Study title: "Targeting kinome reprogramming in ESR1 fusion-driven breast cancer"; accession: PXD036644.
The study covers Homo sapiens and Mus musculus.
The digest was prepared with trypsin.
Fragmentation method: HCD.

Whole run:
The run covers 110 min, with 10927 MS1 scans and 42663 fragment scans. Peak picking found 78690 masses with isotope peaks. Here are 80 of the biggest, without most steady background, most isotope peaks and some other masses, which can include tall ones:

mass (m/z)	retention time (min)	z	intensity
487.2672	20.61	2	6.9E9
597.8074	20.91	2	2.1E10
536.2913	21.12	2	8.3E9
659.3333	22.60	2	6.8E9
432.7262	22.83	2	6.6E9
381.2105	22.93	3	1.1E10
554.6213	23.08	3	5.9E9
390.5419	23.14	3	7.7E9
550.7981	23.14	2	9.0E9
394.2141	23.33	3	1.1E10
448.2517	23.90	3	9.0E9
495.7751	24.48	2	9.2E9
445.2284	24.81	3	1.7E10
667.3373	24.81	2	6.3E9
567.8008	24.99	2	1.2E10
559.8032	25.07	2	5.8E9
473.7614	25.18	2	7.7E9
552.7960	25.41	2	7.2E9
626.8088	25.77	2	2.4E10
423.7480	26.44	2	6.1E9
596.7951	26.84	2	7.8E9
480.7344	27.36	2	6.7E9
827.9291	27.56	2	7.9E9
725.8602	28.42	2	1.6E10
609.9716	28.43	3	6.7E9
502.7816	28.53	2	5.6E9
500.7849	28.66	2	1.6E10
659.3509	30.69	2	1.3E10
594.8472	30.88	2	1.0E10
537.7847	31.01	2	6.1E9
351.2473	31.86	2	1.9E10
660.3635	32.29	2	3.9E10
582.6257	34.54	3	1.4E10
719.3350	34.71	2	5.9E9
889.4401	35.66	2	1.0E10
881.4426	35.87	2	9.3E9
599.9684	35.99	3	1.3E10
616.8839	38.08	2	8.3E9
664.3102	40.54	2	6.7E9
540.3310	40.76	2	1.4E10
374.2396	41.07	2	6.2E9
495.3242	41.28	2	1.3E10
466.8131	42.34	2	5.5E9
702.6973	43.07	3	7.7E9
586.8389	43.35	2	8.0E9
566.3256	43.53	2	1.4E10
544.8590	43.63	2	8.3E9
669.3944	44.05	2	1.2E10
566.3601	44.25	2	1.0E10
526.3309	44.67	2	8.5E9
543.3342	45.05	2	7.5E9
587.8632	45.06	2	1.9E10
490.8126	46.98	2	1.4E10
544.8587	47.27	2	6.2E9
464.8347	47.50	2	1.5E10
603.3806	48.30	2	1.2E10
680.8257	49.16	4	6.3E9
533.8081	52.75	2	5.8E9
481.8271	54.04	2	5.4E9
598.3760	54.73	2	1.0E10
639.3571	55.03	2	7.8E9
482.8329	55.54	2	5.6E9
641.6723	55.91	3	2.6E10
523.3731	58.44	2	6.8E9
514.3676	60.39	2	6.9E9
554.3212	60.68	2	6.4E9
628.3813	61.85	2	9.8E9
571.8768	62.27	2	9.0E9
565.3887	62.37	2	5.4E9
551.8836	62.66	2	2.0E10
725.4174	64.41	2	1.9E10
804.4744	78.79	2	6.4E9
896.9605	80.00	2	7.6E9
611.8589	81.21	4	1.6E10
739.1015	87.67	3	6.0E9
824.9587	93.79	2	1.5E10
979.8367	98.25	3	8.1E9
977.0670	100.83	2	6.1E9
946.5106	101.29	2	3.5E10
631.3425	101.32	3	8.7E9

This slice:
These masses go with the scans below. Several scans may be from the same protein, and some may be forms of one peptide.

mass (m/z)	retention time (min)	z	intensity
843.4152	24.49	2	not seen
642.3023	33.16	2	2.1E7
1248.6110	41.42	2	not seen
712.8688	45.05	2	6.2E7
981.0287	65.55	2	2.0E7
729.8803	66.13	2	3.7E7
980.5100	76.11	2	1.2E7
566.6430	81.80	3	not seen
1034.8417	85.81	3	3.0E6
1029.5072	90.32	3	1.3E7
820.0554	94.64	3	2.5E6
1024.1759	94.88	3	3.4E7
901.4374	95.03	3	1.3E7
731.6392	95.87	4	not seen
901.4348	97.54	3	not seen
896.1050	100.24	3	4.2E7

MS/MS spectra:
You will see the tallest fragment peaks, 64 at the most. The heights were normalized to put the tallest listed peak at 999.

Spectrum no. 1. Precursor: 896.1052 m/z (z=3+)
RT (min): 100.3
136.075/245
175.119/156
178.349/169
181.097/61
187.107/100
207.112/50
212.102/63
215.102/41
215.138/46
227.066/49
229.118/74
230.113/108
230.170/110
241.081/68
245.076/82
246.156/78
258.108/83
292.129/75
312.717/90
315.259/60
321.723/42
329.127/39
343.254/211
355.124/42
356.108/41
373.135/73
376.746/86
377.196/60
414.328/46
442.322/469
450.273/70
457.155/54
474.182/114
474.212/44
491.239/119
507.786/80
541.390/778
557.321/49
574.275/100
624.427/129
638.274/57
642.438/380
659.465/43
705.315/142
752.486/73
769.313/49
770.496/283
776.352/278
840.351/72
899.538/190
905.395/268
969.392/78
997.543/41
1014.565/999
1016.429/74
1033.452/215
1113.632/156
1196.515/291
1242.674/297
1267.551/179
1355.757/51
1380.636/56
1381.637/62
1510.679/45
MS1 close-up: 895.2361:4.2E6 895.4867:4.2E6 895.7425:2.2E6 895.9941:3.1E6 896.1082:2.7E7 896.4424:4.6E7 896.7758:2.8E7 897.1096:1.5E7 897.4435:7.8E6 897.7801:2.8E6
Explained peaks:
- 175.119: y1 +R
- 246.156: y2 +A
- 377.196: y3 +M
- 491.239: y4 +N
- 638.274: y5 +M(+15.99)
- 769.313: y6 +M
- 840.351: y7 +A
- 969.392: y8 +E
- 343.254: b1 +(+229.16)-L
- 442.322: b2 +V
- 541.390: b3 +V
- 642.438: b4 +T
- 770.496: b5 +Q
- 899.538: b6 +E
- 1014.565: b7 +D
- 1113.632: b8 +V
- 1242.674: b9 +E
- 1355.757: b10 +L
- 474.212: y4-17
- 574.275: y5-64
- 705.315: y6-64
- 776.352: y7-64
- 905.395: y8-64
- 1033.452: y9-64
- 1196.515: y10-64
- 1267.551: y11-64
- 1380.636: y12-64
- 624.427: b4-18
- 752.486: b5-18
- 997.543: b7-17
- 315.259: a1
- 414.328: a2
- 187.107: int DV-28
- 212.102: int TQ-18
- 215.102: int DV
- 227.066: int ED-18
- 229.118: int VE
- 230.113: int TQ
- 245.076: int ED
- 258.108: int QE
- 292.129: int YQ
- 355.124: int QED-18
- 373.135: int QED
- 474.182: int TQED
- 136.075: immonium Y
- 230.170: whole tag
- 1381.637: y12-64 M+1
Peptide call: (+229.16)-LVVTQEDVELAYQEAMM(+15.99)NMAR, fairly confident, 95%; else (+229.16)-LVVTQEDVELAYQEAM(+15.99)MNMAR, doubtful, 5%
The fragments leave the site open.
Protein: Selenide, water dikinase 1 (SEPHS1, P49903)

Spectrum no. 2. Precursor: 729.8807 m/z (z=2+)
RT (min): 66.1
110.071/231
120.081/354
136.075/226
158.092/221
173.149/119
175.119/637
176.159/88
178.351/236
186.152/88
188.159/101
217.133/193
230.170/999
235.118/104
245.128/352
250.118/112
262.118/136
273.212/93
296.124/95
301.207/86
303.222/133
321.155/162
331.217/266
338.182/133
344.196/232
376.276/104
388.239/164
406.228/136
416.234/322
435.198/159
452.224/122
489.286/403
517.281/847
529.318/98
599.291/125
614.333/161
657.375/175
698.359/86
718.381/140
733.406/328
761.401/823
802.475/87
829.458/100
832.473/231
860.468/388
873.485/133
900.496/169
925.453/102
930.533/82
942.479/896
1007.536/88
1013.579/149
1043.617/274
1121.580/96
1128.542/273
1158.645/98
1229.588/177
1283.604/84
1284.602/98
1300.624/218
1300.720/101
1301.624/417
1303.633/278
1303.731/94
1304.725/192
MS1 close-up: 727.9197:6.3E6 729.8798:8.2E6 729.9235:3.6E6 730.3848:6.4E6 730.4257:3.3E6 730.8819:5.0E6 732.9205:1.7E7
Explained peaks:
- 175.119: y1 +R
- 338.182: y2 +Y
- 452.224: y3 +N
- 599.291: y4 +F
- 698.359: y5 +V
- 942.479: y7 +PF
- 1128.542: y9 +GE
- 331.217: b1 +(+229.16)-T
- 388.239: b2 +G
- 517.281: b3 +E
- 614.333: b4 +P
- 761.401: b5 +F
- 860.468: b6 +V
- 1007.536: b7 +F
- 1121.580: b8 +N
- 158.092: y1-17
- 321.155: y2-17
- 435.198: y3-17
- 925.453: y7-17
- 303.222: a1
- 489.286: a3
- 733.406: a5
- 832.473: a6
- 217.133: int PF-28
- 245.128: int PF
- 262.118: int FN
- 344.196: int PFV
- 120.081: immonium F
- 136.075: immonium Y
- 230.170: whole tag
Peptide call: (+229.16)-TGEPFVFNYR, confident, 99%
Protein: Cotranscriptional regulator ARB2A (ARB2A, Q8WUF8)

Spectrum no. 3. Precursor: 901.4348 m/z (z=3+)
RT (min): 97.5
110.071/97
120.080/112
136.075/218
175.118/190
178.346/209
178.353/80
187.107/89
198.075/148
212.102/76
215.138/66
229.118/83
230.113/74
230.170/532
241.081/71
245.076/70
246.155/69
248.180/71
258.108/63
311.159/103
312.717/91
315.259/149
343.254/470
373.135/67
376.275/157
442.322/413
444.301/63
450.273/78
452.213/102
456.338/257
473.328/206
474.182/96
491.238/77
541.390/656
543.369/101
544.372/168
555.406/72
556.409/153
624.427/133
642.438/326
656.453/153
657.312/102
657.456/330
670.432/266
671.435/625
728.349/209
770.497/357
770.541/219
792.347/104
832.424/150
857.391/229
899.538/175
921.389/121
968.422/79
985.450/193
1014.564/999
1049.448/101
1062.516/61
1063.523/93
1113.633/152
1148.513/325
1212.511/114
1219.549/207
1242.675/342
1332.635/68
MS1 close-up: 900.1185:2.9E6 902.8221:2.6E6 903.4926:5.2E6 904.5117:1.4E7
Relative to scan 1, this peptide measures about 15.99 Da heavier. The peaks in common include scan 1's b5, b6, b7, b8, b9, y1, y2 and y4.
Explained peaks:
- 175.118: y1 +R
- 246.155: y2 +A
- 491.238: y4 +NM
- 343.254: b1 +(+229.16)-L
- 442.322: b2 +V
- 541.390: b3 +V
- 642.438: b4 +T
- 770.497: b5 +Q
- 899.538: b6 +E
- 1014.564: b7 +D
- 1113.633: b8 +V
- 1242.675: b9 +E
- 792.347: y7-64
- 921.389: y8-64
- 1049.448: y9-64
- 1212.511: y10-64
- 624.427: b4-18
- 315.259: a1
- 373.135: int QED
- 474.182: int TQED
- 136.075: immonium Y
- 230.170: whole tag
Peptide call: (+229.16)-LVVTQEDVELAYQEAM(+15.99)M(+15.99)NMAR, fairly confident, 90%
Protein: Selenide, water dikinase 1 (SEPHS1, P49903)

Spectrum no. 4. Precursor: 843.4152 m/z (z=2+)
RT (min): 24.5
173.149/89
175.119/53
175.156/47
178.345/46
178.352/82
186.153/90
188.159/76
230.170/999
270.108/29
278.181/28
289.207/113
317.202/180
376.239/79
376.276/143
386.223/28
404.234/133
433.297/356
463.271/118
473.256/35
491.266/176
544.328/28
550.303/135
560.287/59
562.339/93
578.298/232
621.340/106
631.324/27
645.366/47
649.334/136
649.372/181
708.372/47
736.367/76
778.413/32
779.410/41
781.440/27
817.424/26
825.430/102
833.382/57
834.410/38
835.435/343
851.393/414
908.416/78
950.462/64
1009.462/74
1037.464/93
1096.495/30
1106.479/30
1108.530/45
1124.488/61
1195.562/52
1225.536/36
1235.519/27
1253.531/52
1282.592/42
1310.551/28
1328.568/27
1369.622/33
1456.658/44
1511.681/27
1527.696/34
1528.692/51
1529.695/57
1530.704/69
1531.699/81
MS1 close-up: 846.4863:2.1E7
Explained peaks:
- 376.276: y1 +K(+229.16)
- 433.297: y2 +G
- 562.339: y3 +E
- 649.372: y4 +S
- 778.413: y5 +E
- 835.435: y6 +G
- 950.462: y7 +D
- 1108.530: y9 +AS
- 1195.562: y10 +S
- 1282.592: y11 +S
- 1369.622: y12 +S
- 317.202: b1 +(+229.16)-S
- 404.234: b2 +S
- 491.266: b3 +S
- 578.298: b4 +S
- 649.334: b5 +A
- 736.367: b6 +S
- 851.393: b7 +D
- 908.416: b8 +G
- 1037.464: b9 +E
- 1124.488: b10 +S
- 1253.531: b11 +E
- 1310.551: b12 +G
- 544.328: y3-18
- 817.424: y6-18
- 386.223: b2-18
- 473.256: b3-18
- 560.287: b4-18
- 631.324: b5-18
- 833.382: b7-18
- 1106.479: b10-18
- 1235.519: b11-18
- 289.207: a1
- 376.239: a2
- 463.271: a3
- 550.303: a4
- 621.340: a5
- 708.372: a6
- 1009.462: a9
- 1096.495: a10
- 1225.536: a11
- 834.410: p-18(2+)
- 230.170: whole tag
Peptide call: (+229.16)-SSSSASDGESEGK(+229.16), confident, 99%
Protein: RNA polymerase II subunit A C-terminal domain phosphatase (CTDP1, Q9Y5B0)

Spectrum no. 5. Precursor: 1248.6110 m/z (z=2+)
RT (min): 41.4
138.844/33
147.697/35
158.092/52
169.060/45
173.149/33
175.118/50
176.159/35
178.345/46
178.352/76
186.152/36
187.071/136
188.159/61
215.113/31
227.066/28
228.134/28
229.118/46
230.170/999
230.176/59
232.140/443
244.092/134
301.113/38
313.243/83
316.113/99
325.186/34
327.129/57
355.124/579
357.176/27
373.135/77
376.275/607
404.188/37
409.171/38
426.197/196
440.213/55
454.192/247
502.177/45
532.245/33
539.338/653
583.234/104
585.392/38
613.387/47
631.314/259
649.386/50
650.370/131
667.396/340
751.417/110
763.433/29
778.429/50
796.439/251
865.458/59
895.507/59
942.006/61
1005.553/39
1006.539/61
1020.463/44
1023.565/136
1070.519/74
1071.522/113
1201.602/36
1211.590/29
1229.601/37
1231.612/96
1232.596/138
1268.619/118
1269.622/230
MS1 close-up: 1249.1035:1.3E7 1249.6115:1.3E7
Explained peaks:
- 175.118: y1 +R
- 232.140: y2 +G
- 404.188: y4 +GD
- 532.245: y5 +Q
- 631.314: y6 +V
- 1070.519: y10
- 1268.619: y12 +PT
- 187.071: b2 +(+42.01)-SG
- 316.113: b3 +E
- 373.135: b4 +G
- 502.177: b5 +E
- 158.092: y1-17
- 215.113: y2-17
- 169.060: b2-18
- 355.124: b4-18
- 244.092: int GEG
- 301.113: int GEN
- 325.186: int PVQ
- 440.213: int PVQD
- 613.387: int PASK(+229.16)
- 230.170: whole tag
Peptide call: (+42.01)-SGEGENPASK(+229.16)PTPVQDVQGDGR, confident, 99%
Protein: Platelet-activating factor acetylhydrolase IB subunit alpha1 (Pafah1b3, Q61205, Mus musculus)

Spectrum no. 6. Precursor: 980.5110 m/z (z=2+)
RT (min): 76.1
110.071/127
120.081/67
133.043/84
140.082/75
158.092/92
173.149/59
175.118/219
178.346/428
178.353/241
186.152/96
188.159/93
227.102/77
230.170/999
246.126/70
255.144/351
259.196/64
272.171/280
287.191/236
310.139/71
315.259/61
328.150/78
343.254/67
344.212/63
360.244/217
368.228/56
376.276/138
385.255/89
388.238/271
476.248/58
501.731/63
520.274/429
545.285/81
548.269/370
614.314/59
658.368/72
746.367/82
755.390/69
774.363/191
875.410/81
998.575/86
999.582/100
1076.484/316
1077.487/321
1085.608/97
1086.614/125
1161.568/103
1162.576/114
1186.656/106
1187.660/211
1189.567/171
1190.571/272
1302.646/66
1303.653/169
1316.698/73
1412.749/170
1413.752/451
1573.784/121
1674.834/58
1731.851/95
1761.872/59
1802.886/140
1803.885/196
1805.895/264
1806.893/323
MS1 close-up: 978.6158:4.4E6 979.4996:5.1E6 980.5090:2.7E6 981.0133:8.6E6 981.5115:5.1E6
Explained peaks:
- 175.118: y1 +R
- 272.171: y2 +P
- 385.255: y3 +L
- 545.285: y4 +C(+57.02)
- 658.368: y5 +I
- 998.575: y9
- 1085.608: y10 +S
- 1186.656: y11 +T
- 1412.749: y13 +PE
- 287.191: b1 +(+229.16)-G
- 388.238: b2 +T
- 548.269: b3 +C(+57.02)
- 774.363: b5 +PE
- 875.410: b6 +T
- 1076.484: b9 +SGG
- 1189.567: b10 +L
- 1302.646: b11 +L
- 158.092: y1-17
- 255.144: y2-17
- 368.228: y3-17
- 259.196: a1
- 360.244: a2
- 520.274: a3
- 746.367: a5
- 1161.568: a10
- 310.139: int PET-18
- 328.150: int PET
- 133.043: immonium C(cam)
- 230.170: whole tag
- 999.582: y9 M+1
- 1077.487: b9 M+1
- 1086.614: y10 M+1
- 1162.576: a10 M+1
Peptide call: (+229.16)-GTC(+57.02)PETSGGLLIC(+57.02)LPR, confident, 99%
Protein: Selenide, water dikinase 1 (SEPHS1, P49903)

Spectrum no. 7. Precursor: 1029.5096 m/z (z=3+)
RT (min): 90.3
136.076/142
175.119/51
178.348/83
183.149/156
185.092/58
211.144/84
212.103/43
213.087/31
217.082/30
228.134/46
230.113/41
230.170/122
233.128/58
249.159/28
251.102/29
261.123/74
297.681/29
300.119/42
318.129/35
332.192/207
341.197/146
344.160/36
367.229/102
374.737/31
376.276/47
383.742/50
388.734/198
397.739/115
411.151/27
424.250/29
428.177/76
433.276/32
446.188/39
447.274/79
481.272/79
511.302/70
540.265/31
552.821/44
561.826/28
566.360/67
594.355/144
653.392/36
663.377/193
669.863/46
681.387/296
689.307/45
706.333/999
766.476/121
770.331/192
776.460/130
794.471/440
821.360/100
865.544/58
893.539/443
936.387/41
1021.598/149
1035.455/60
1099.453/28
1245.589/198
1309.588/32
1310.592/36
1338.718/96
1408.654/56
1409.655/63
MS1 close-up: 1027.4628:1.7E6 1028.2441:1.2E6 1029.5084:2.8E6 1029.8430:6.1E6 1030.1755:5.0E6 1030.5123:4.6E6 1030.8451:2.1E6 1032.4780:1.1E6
Explained peaks:
- 175.119: y1 +R
- 770.331: y6
- 1099.453: y9 +VDD
- 1309.588: y11 +PI
- 367.229: b1 +(+229.16)-H
- 424.250: b2 +G
- 481.272: b3 +G
- 594.355: b4 +L
- 297.681: b4(2+)
- 681.387: b5 +S
- 341.197: b5(2+)
- 794.471: b6 +L
- 397.739: b6(2+)
- 893.539: b7 +V
- 447.274: b7(2+)
- 1021.598: b8 +Q
- 511.302: b8(2+)
- 561.826: b9(2+) +T
- 1338.718: b11 +TD
- 669.863: b11(2+)
- 706.333: y6-64
- 821.360: y7-64
- 936.387: y8-64
- 1035.455: y9-64
- 1245.589: y11-64
- 1408.654: y12-64
- 663.377: b5-18
- 332.192: b5-18(2+)
- 776.460: b6-18
- 388.734: b6-18(2+)
- 552.821: b9-18(2+)
- 566.360: a4
- 653.392: a5
- 766.476: a6
- 865.544: a7
- 183.149: int PI-28
- 185.092: int DP-28
- 211.144: int PI
- 212.103: int QT-18
- 213.087: int DP
- 217.082: int TD
- 228.134: int VQ
- 230.113: int QT
- 233.128: int YP-28
- 261.123: int YP
- 300.119: int TTD-18
- 318.129: int TTD
- 446.188: int QTTD
- 540.265: int PIVDD
- 136.076: immonium Y
- 230.170: whole tag
- 1310.592: y11 M+1
- 1409.655: y12-64 M+1
Peptide call: (+229.16)-HGGLSLVQTTDYIYPIVDDPYM(+15.99)MGR, tentative, 50%; else (+229.16)-HGGLSLVQTTDYIYPIVDDPYMM(+15.99)GR, tentative, 45%
The fragments leave the site open.
Protein: Selenide, water dikinase 1 (SEPHS1, P49903)

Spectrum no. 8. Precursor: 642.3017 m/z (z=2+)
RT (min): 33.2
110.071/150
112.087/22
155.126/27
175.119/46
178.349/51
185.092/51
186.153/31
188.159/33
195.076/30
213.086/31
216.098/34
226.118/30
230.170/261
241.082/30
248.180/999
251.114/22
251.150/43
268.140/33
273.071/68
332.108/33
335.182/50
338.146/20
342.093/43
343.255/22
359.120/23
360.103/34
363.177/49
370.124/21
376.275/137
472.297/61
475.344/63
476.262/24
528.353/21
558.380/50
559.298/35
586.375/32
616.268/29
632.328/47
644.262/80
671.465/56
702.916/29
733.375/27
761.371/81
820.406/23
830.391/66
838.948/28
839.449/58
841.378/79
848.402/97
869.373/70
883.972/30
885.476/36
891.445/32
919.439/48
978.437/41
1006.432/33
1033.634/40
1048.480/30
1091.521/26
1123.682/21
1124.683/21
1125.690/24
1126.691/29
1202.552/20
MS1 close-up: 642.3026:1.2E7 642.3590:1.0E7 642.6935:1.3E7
Explained peaks: no assignments
Peptide call: unknown

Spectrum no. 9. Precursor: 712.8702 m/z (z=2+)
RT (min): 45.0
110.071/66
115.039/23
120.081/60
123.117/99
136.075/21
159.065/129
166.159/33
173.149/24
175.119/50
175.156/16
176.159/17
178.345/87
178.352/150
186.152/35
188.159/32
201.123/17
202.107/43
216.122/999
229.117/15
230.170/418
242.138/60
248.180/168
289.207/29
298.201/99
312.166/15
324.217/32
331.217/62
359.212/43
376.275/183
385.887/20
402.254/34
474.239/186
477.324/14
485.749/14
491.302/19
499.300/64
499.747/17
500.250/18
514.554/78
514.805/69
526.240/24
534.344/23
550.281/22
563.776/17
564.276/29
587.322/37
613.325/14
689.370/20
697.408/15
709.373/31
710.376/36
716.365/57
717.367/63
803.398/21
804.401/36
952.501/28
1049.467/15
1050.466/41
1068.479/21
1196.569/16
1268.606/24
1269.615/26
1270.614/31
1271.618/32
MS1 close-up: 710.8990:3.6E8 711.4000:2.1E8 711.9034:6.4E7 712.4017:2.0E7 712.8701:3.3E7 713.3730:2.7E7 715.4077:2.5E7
Explained peaks:
- 376.275: y1 +K(+229.16)
- 491.302: y2 +D
- 709.373: y4 +SM
- 359.212: b1 +(+229.16)-E
- 474.239: b2 +D
- 587.322: b3 +L
- 716.365: b4 +E
- 803.398: b5 +S
- 1049.467: b7 +MD
- 331.217: a1
- 230.170: whole tag
Peptide call: (+229.16)-EDLESMDK(+229.16), confident, 99%
Protein: RNA polymerase II subunit A C-terminal domain phosphatase (CTDP1, Q9Y5B0)

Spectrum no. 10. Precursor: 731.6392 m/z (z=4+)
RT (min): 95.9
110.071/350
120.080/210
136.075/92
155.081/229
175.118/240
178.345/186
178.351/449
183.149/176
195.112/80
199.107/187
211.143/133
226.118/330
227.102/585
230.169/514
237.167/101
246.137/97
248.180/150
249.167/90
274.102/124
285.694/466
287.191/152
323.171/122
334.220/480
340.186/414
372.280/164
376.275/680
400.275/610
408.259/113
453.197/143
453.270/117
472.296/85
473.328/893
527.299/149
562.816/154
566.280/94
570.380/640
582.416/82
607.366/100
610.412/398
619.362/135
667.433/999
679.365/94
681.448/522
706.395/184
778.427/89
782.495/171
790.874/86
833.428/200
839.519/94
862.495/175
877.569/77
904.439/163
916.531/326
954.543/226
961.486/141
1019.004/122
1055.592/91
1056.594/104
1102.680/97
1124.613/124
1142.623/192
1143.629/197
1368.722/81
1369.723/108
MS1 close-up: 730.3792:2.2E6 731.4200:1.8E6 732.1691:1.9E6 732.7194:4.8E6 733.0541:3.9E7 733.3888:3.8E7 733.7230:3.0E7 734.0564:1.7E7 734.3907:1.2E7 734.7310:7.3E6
Explained peaks:
- 175.118: y1 +R
- 472.296: b2 +(+229.16)-EL
- 619.362: b3 +F
- 706.395: b4 +S
- 916.531: b6 +PL
- 527.299: b7(2+) +H
- 562.816: b8(2+) +A
- 778.427: b12(2+)
- 110.071: immonium H
- 120.080: immonium F
- 230.169: whole tag
Peptide call: (+229.16)-ELFSPLHALNFGIGGDSTQHVLWR, fairly confident, 90%
Protein: Platelet-activating factor acetylhydrolase IB subunit alpha1 (Pafah1b3, Q61205, Mus musculus)

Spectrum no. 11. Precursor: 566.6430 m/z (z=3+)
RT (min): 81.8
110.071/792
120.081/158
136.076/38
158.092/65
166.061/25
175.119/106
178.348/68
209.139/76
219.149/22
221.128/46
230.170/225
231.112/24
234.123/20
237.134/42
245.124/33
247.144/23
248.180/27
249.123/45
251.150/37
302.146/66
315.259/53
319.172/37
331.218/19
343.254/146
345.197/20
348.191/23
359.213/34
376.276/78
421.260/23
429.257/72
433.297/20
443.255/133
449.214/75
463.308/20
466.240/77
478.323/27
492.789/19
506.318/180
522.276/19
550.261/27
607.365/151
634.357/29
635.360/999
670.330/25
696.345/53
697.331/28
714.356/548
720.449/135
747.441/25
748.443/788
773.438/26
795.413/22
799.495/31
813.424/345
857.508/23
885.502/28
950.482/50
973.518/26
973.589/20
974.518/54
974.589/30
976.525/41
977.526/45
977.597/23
Explained peaks:
- 175.119: y1 +R
- 319.172: y3 +GS
- 466.240: y4 +F
- 714.356: y6 +FT
- 813.424: y7 +V
- 950.482: y8 +H
- 343.254: b1 +(+229.16)-L
- 506.318: b2 +Y
- 635.360: b3 +E
- 748.443: b4 +L
- 885.502: b5 +H
- 443.255: b5(2+)
- 492.789: b6(2+) +V
- 158.092: y1-17
- 245.124: y2-17
- 302.146: y3-17
- 449.214: y4-17
- 550.261: y5-17
- 696.345: y6-18
- 697.331: y6-17
- 795.413: y7-18
- 315.259: a1
- 478.323: a2
- 607.365: a3
- 720.449: a4
- 857.508: a5
- 209.139: int HV-28
- 219.149: int VF-28
- 221.128: int FT-28
- 231.112: int FT-18
- 237.134: int HV
- 247.144: int VF
- 249.123: int FT
- 251.150: int LH
- 348.191: int VFT
- 110.071: immonium H
- 120.081: immonium F
- 136.076: immonium Y
- 230.170: whole tag
Peptide call: (+229.16)-LYELHVFTFGSR, confident, 99%
Protein: RNA polymerase II subunit A C-terminal domain phosphatase (CTDP1, Q9Y5B0)

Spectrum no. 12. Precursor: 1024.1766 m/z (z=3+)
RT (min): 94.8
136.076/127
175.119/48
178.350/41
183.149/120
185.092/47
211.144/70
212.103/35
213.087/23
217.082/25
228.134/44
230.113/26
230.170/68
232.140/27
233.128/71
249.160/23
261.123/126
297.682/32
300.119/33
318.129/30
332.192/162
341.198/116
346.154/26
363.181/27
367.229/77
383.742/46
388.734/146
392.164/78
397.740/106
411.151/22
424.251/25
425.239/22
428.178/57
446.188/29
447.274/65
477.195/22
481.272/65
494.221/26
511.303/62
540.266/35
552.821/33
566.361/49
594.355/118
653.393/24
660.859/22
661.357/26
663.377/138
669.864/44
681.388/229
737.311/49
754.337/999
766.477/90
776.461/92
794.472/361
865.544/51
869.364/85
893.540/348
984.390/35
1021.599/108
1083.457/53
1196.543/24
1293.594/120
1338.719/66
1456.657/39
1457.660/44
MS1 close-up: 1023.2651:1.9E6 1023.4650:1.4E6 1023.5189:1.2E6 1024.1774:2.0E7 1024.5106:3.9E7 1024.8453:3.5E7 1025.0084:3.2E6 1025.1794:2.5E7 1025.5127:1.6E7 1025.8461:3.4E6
Explained peaks:
- 175.119: y1 +R
- 232.140: y2 +G
- 363.181: y3 +M
- 494.221: y4 +M
- 754.337: y6 +PY
- 869.364: y7 +D
- 984.390: y8 +D
- 1083.457: y9 +V
- 1196.543: y10 +I
- 1293.594: y11 +P
- 1456.657: y12 +Y
- 367.229: b1 +(+229.16)-H
- 424.251: b2 +G
- 481.272: b3 +G
- 594.355: b4 +L
- 297.682: b4(2+)
- 681.388: b5 +S
- 341.198: b5(2+)
- 794.472: b6 +L
- 397.740: b6(2+)
- 893.540: b7 +V
- 447.274: b7(2+)
- 1021.599: b8 +Q
- 511.303: b8(2+)
- 1338.719: b11 +TTD
- 669.864: b11(2+)
- 346.154: y3-17
- 477.195: y4-17
- 737.311: y6-17
- 663.377: b5-18
- 332.192: b5-18(2+)
- 776.461: b6-18
- 388.734: b6-18(2+)
- 552.821: b9-18(2+)
- 660.859: b11-18(2+)
- 661.357: b11-17(2+)
- 566.361: a4
- 653.393: a5
- 766.477: a6
- 865.544: a7
- 183.149: int PI-28
- 185.092: int DP-28
- 211.144: int PI
- 212.103: int QT-18
- 213.087: int DP
- 217.082: int TD
- 228.134: int VQ
- 230.113: int QT
- 233.128: int YP-28
- 261.123: int YP
- 300.119: int TTD-18
- 318.129: int TTD
- 392.164: int PYM
- 425.239: int PIVD
- 446.188: int QTTD
- 540.266: int PIVDD
- 136.076: immonium Y
- 230.170: whole tag
- 1457.660: y12 M+1
Peptide call: (+229.16)-HGGLSLVQTTDYIYPIVDDPYMMGR, confident, 99%
Protein: Selenide, water dikinase 1 (SEPHS1, P49903)

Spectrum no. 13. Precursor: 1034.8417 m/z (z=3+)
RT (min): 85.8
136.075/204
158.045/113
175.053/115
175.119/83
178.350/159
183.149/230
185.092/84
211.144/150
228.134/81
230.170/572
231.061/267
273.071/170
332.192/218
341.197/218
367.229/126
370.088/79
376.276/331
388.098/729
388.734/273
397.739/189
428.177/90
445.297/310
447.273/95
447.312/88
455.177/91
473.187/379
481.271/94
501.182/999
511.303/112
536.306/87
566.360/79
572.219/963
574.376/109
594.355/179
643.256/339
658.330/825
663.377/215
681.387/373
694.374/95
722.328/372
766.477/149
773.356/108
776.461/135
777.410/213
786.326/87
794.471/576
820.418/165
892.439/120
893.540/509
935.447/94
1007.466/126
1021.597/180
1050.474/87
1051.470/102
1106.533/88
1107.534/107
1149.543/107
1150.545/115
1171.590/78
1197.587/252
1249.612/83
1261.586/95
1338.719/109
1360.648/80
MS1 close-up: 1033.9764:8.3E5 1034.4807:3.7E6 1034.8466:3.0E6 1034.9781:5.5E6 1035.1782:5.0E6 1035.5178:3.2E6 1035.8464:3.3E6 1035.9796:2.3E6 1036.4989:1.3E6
Relative to scan 12, the neutral mass is about 32.00 Da heavier. Shared peaks include that scan's b6, b6(2+), b7, b7(2+), b8, b8(2+), b11 and y1. Moved by the same mass: scan 12's y6 to 786.326.
Explained peaks:
- 175.119: y1 +R
- 786.326: y6
- 367.229: b1 +(+229.16)-H
- 481.271: b3 +GG
- 594.355: b4 +L
- 681.387: b5 +S
- 341.197: b5(2+)
- 794.471: b6 +L
- 397.739: b6(2+)
- 893.540: b7 +V
- 447.273: b7(2+)
- 1021.597: b8 +Q
- 511.303: b8(2+)
- 1338.719: b11 +TTD
- 722.328: y6-64
- 1261.586: y11-64
- 663.377: b5-18
- 332.192: b5-18(2+)
- 776.461: b6-18
- 388.734: b6-18(2+)
- 566.360: a4
- 766.477: a6
- 228.134: int GGL
- 136.075: immonium Y
- 230.170: whole tag
Peptide call: (+229.16)-HGGLSLVQTTDYIYPIVDDPYM(+15.99)M(+15.99)GR, fairly confident, 85%; else (+229.16)-HGGLSLVQTTDFFYPLVEDPYMMGR, doubtful, 5%
Different peptides fit this precursor.
Protein: Selenide, water dikinase 1 (SEPHS1, P49903)

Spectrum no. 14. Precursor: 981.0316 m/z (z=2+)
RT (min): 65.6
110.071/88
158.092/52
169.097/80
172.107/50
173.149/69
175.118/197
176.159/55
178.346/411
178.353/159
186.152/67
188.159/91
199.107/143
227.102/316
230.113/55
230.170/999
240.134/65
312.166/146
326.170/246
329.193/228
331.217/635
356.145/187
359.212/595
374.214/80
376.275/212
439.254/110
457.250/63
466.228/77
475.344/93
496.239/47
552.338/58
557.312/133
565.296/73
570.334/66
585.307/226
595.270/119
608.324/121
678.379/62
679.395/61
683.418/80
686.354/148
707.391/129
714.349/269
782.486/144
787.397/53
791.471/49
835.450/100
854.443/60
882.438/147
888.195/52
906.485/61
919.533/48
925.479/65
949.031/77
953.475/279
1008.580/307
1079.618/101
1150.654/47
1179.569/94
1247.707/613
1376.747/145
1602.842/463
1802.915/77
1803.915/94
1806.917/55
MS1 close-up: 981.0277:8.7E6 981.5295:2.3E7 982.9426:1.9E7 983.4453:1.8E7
Explained peaks:
- 175.118: y1 +R
- 329.193: y3 +PG
- 457.250: y4 +Q
- 570.334: y5 +L
- 683.418: y6 +L
- 782.486: y7 +V
- 1008.580: y9 +PE
- 1079.618: y10 +A
- 1150.654: y11 +A
- 1247.707: y12 +P
- 1376.747: y13 +E
- 1602.842: y15 +PE
- 359.212: b1 +(+229.16)-E
- 585.307: b3 +PE
- 714.349: b4 +E
- 882.438: b6 +PA
- 953.475: b7 +A
- 1179.569: b9 +PE
- 158.092: y1-17
- 312.166: y3-17
- 331.217: a1
- 557.312: a3
- 686.354: a4
- 854.443: a6
- 925.479: a7
- 169.097: int PA
- 199.107: int PE-28
- 227.102: int PE
- 240.134: int PAA
- 326.170: int PEV
- 356.145: int PEE
- 439.254: int PEVL
- 466.228: int PAAPE
- 552.338: int PEVLL
- 565.296: int PAAPEV
- 595.270: int PEEPAA
- 230.170: whole tag
Peptide call: (+229.16)-EPEEPAAPEVLLQPGR, confident, 99%
Protein: DENN domain-containing protein 11 (DENND11, A4D1U4)

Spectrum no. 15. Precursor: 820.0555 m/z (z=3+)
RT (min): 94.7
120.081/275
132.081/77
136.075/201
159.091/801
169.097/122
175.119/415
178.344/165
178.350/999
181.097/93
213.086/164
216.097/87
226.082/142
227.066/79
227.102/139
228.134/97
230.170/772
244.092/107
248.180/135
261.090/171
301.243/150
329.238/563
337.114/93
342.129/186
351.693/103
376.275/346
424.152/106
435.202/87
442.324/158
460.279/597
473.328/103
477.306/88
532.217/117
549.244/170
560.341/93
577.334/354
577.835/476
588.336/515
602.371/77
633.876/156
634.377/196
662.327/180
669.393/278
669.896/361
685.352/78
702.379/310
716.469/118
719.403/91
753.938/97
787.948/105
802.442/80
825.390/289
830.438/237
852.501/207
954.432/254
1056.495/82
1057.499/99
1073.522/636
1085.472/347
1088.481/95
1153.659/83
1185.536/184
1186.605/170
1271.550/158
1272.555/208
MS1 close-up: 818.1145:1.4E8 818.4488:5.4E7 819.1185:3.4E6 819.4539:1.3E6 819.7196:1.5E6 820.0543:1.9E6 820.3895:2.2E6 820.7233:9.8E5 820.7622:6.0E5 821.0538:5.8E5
Explained peaks: no assignments
Peptide call: unknown

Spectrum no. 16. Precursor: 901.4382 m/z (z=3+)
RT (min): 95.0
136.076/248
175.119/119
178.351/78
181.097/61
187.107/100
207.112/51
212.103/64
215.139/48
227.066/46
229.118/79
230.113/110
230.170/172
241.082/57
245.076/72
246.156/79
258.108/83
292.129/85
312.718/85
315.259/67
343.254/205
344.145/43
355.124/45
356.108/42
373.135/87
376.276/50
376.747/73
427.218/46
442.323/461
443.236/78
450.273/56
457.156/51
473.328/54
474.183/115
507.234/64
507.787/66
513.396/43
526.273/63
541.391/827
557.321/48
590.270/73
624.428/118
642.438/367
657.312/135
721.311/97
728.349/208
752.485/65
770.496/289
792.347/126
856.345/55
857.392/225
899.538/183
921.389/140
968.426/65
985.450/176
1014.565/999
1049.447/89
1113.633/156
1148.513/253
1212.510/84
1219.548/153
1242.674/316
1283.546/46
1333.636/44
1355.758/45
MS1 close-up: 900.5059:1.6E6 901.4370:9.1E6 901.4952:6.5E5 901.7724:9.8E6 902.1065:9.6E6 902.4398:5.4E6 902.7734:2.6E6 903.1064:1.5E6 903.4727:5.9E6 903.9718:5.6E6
Same precursor as scan 3, but 3 min earlier. A modification may sit on another residue here, which would move the fragments between the two sites. Recurring here: scan 3's b4, b5, b6, b7, b8, b9, y1 and y2.
Explained peaks:
- 175.119: y1 +R
- 246.156: y2 +A
- 507.234: y4 +NM(+15.99)
- 856.345: y7 +AMM(+15.99)
- 721.311: y18(3+)
- 343.254: b1 +(+229.16)-L
- 442.323: b2 +V
- 541.391: b3 +V
- 642.438: b4 +T
- 770.496: b5 +Q
- 899.538: b6 +E
- 1014.565: b7 +D
- 1113.633: b8 +V
- 1242.674: b9 +E
- 1355.758: b10 +L
- 443.236: y4-64
- 590.270: y5-64
- 792.347: y7-64
- 921.389: y8-64
- 1049.447: y9-64
- 1212.510: y10-64
- 1283.546: y11-64
- 624.428: b4-18
- 752.485: b5-18
- 315.259: a1
- 513.396: a3
- 212.103: int TQ-18
- 227.066: int ED-18
- 229.118: int VE
- 230.113: int TQ
- 245.076: int ED
- 258.108: int QE
- 292.129: int YQ
- 344.145: int EDV
- 355.124: int QED-18
- 373.135: int QED
- 474.183: int TQED
- 136.076: immonium Y
- 230.170: whole tag
Peptide call: (+229.16)-LVVTQEDVELAYQEAMM(+15.99)NM(+15.99)AR, tentative, 55%; else (+229.16)-LVVTQEDVELAYQEAM(+15.99)MNM(+15.99)AR, tentative, 40%
The fragments leave the site open.
Protein: Selenide, water dikinase 1 (SEPHS1, P49903)

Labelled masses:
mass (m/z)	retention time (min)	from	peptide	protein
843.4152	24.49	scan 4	(+229.16)-SSSSASDGESEGK(+229.16)	CTDP1
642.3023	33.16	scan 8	unknown	-
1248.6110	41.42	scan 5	(+42.01)-SGEGENPASK(+229.16)PTPVQDVQGDGR	Pafah1b3
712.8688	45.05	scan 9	(+229.16)-EDLESMDK(+229.16)	CTDP1
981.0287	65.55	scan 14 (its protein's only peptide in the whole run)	(+229.16)-EPEEPAAPEVLLQPGR	DENND11 (rests on one peptide)
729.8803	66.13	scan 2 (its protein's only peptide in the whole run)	(+229.16)-TGEPFVFNYR	ARB2A (rests on one peptide)
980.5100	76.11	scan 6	(+229.16)-GTC(+57.02)PETSGGLLIC(+57.02)LPR	SEPHS1
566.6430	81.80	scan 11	(+229.16)-LYELHVFTFGSR	CTDP1
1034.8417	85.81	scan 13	(+229.16)-HGGLSLVQTTDYIYPIVDDPYM(+15.99)M(+15.99)GR	SEPHS1
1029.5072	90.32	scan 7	(+229.16)-HGGLSLVQTTDYIYPIVDDPYM(+15.99)MGR (site uncertain)	SEPHS1
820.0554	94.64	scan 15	unknown	-
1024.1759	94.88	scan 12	(+229.16)-HGGLSLVQTTDYIYPIVDDPYMMGR	SEPHS1
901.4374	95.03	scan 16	(+229.16)-LVVTQEDVELAYQEAMM(+15.99)NM(+15.99)AR (site uncertain)	SEPHS1
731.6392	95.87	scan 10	(+229.16)-ELFSPLHALNFGIGGDSTQHVLWR	Pafah1b3
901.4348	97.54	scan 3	(+229.16)-LVVTQEDVELAYQEAM(+15.99)M(+15.99)NMAR	SEPHS1
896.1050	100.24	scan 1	(+229.16)-LVVTQEDVELAYQEAMM(+15.99)NMAR (site uncertain)	SEPHS1

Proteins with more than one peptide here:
- Scans 1, 3, 6, 7, 12, 13 and 16: 3 peptides of Selenide, water dikinase 1 (SEPHS1, P49903). These scans cover residues 77-101, 226-246 and 315-330 of its 392 residues.
- Scans 4, 9 and 11: 3 peptides of RNA polymerase II subunit A C-terminal domain phosphatase (CTDP1, Q9Y5B0). These scans cover residues 239-250, 469-481 and 852-859 of its 961 residues.
- Scans 5 and 10: 2 peptides of Platelet-activating factor acetylhydrolase IB subunit alpha1 (Pafah1b3, Q61205, Mus musculus). These scans cover residues 2-23 and 61-84 of its 232 residues.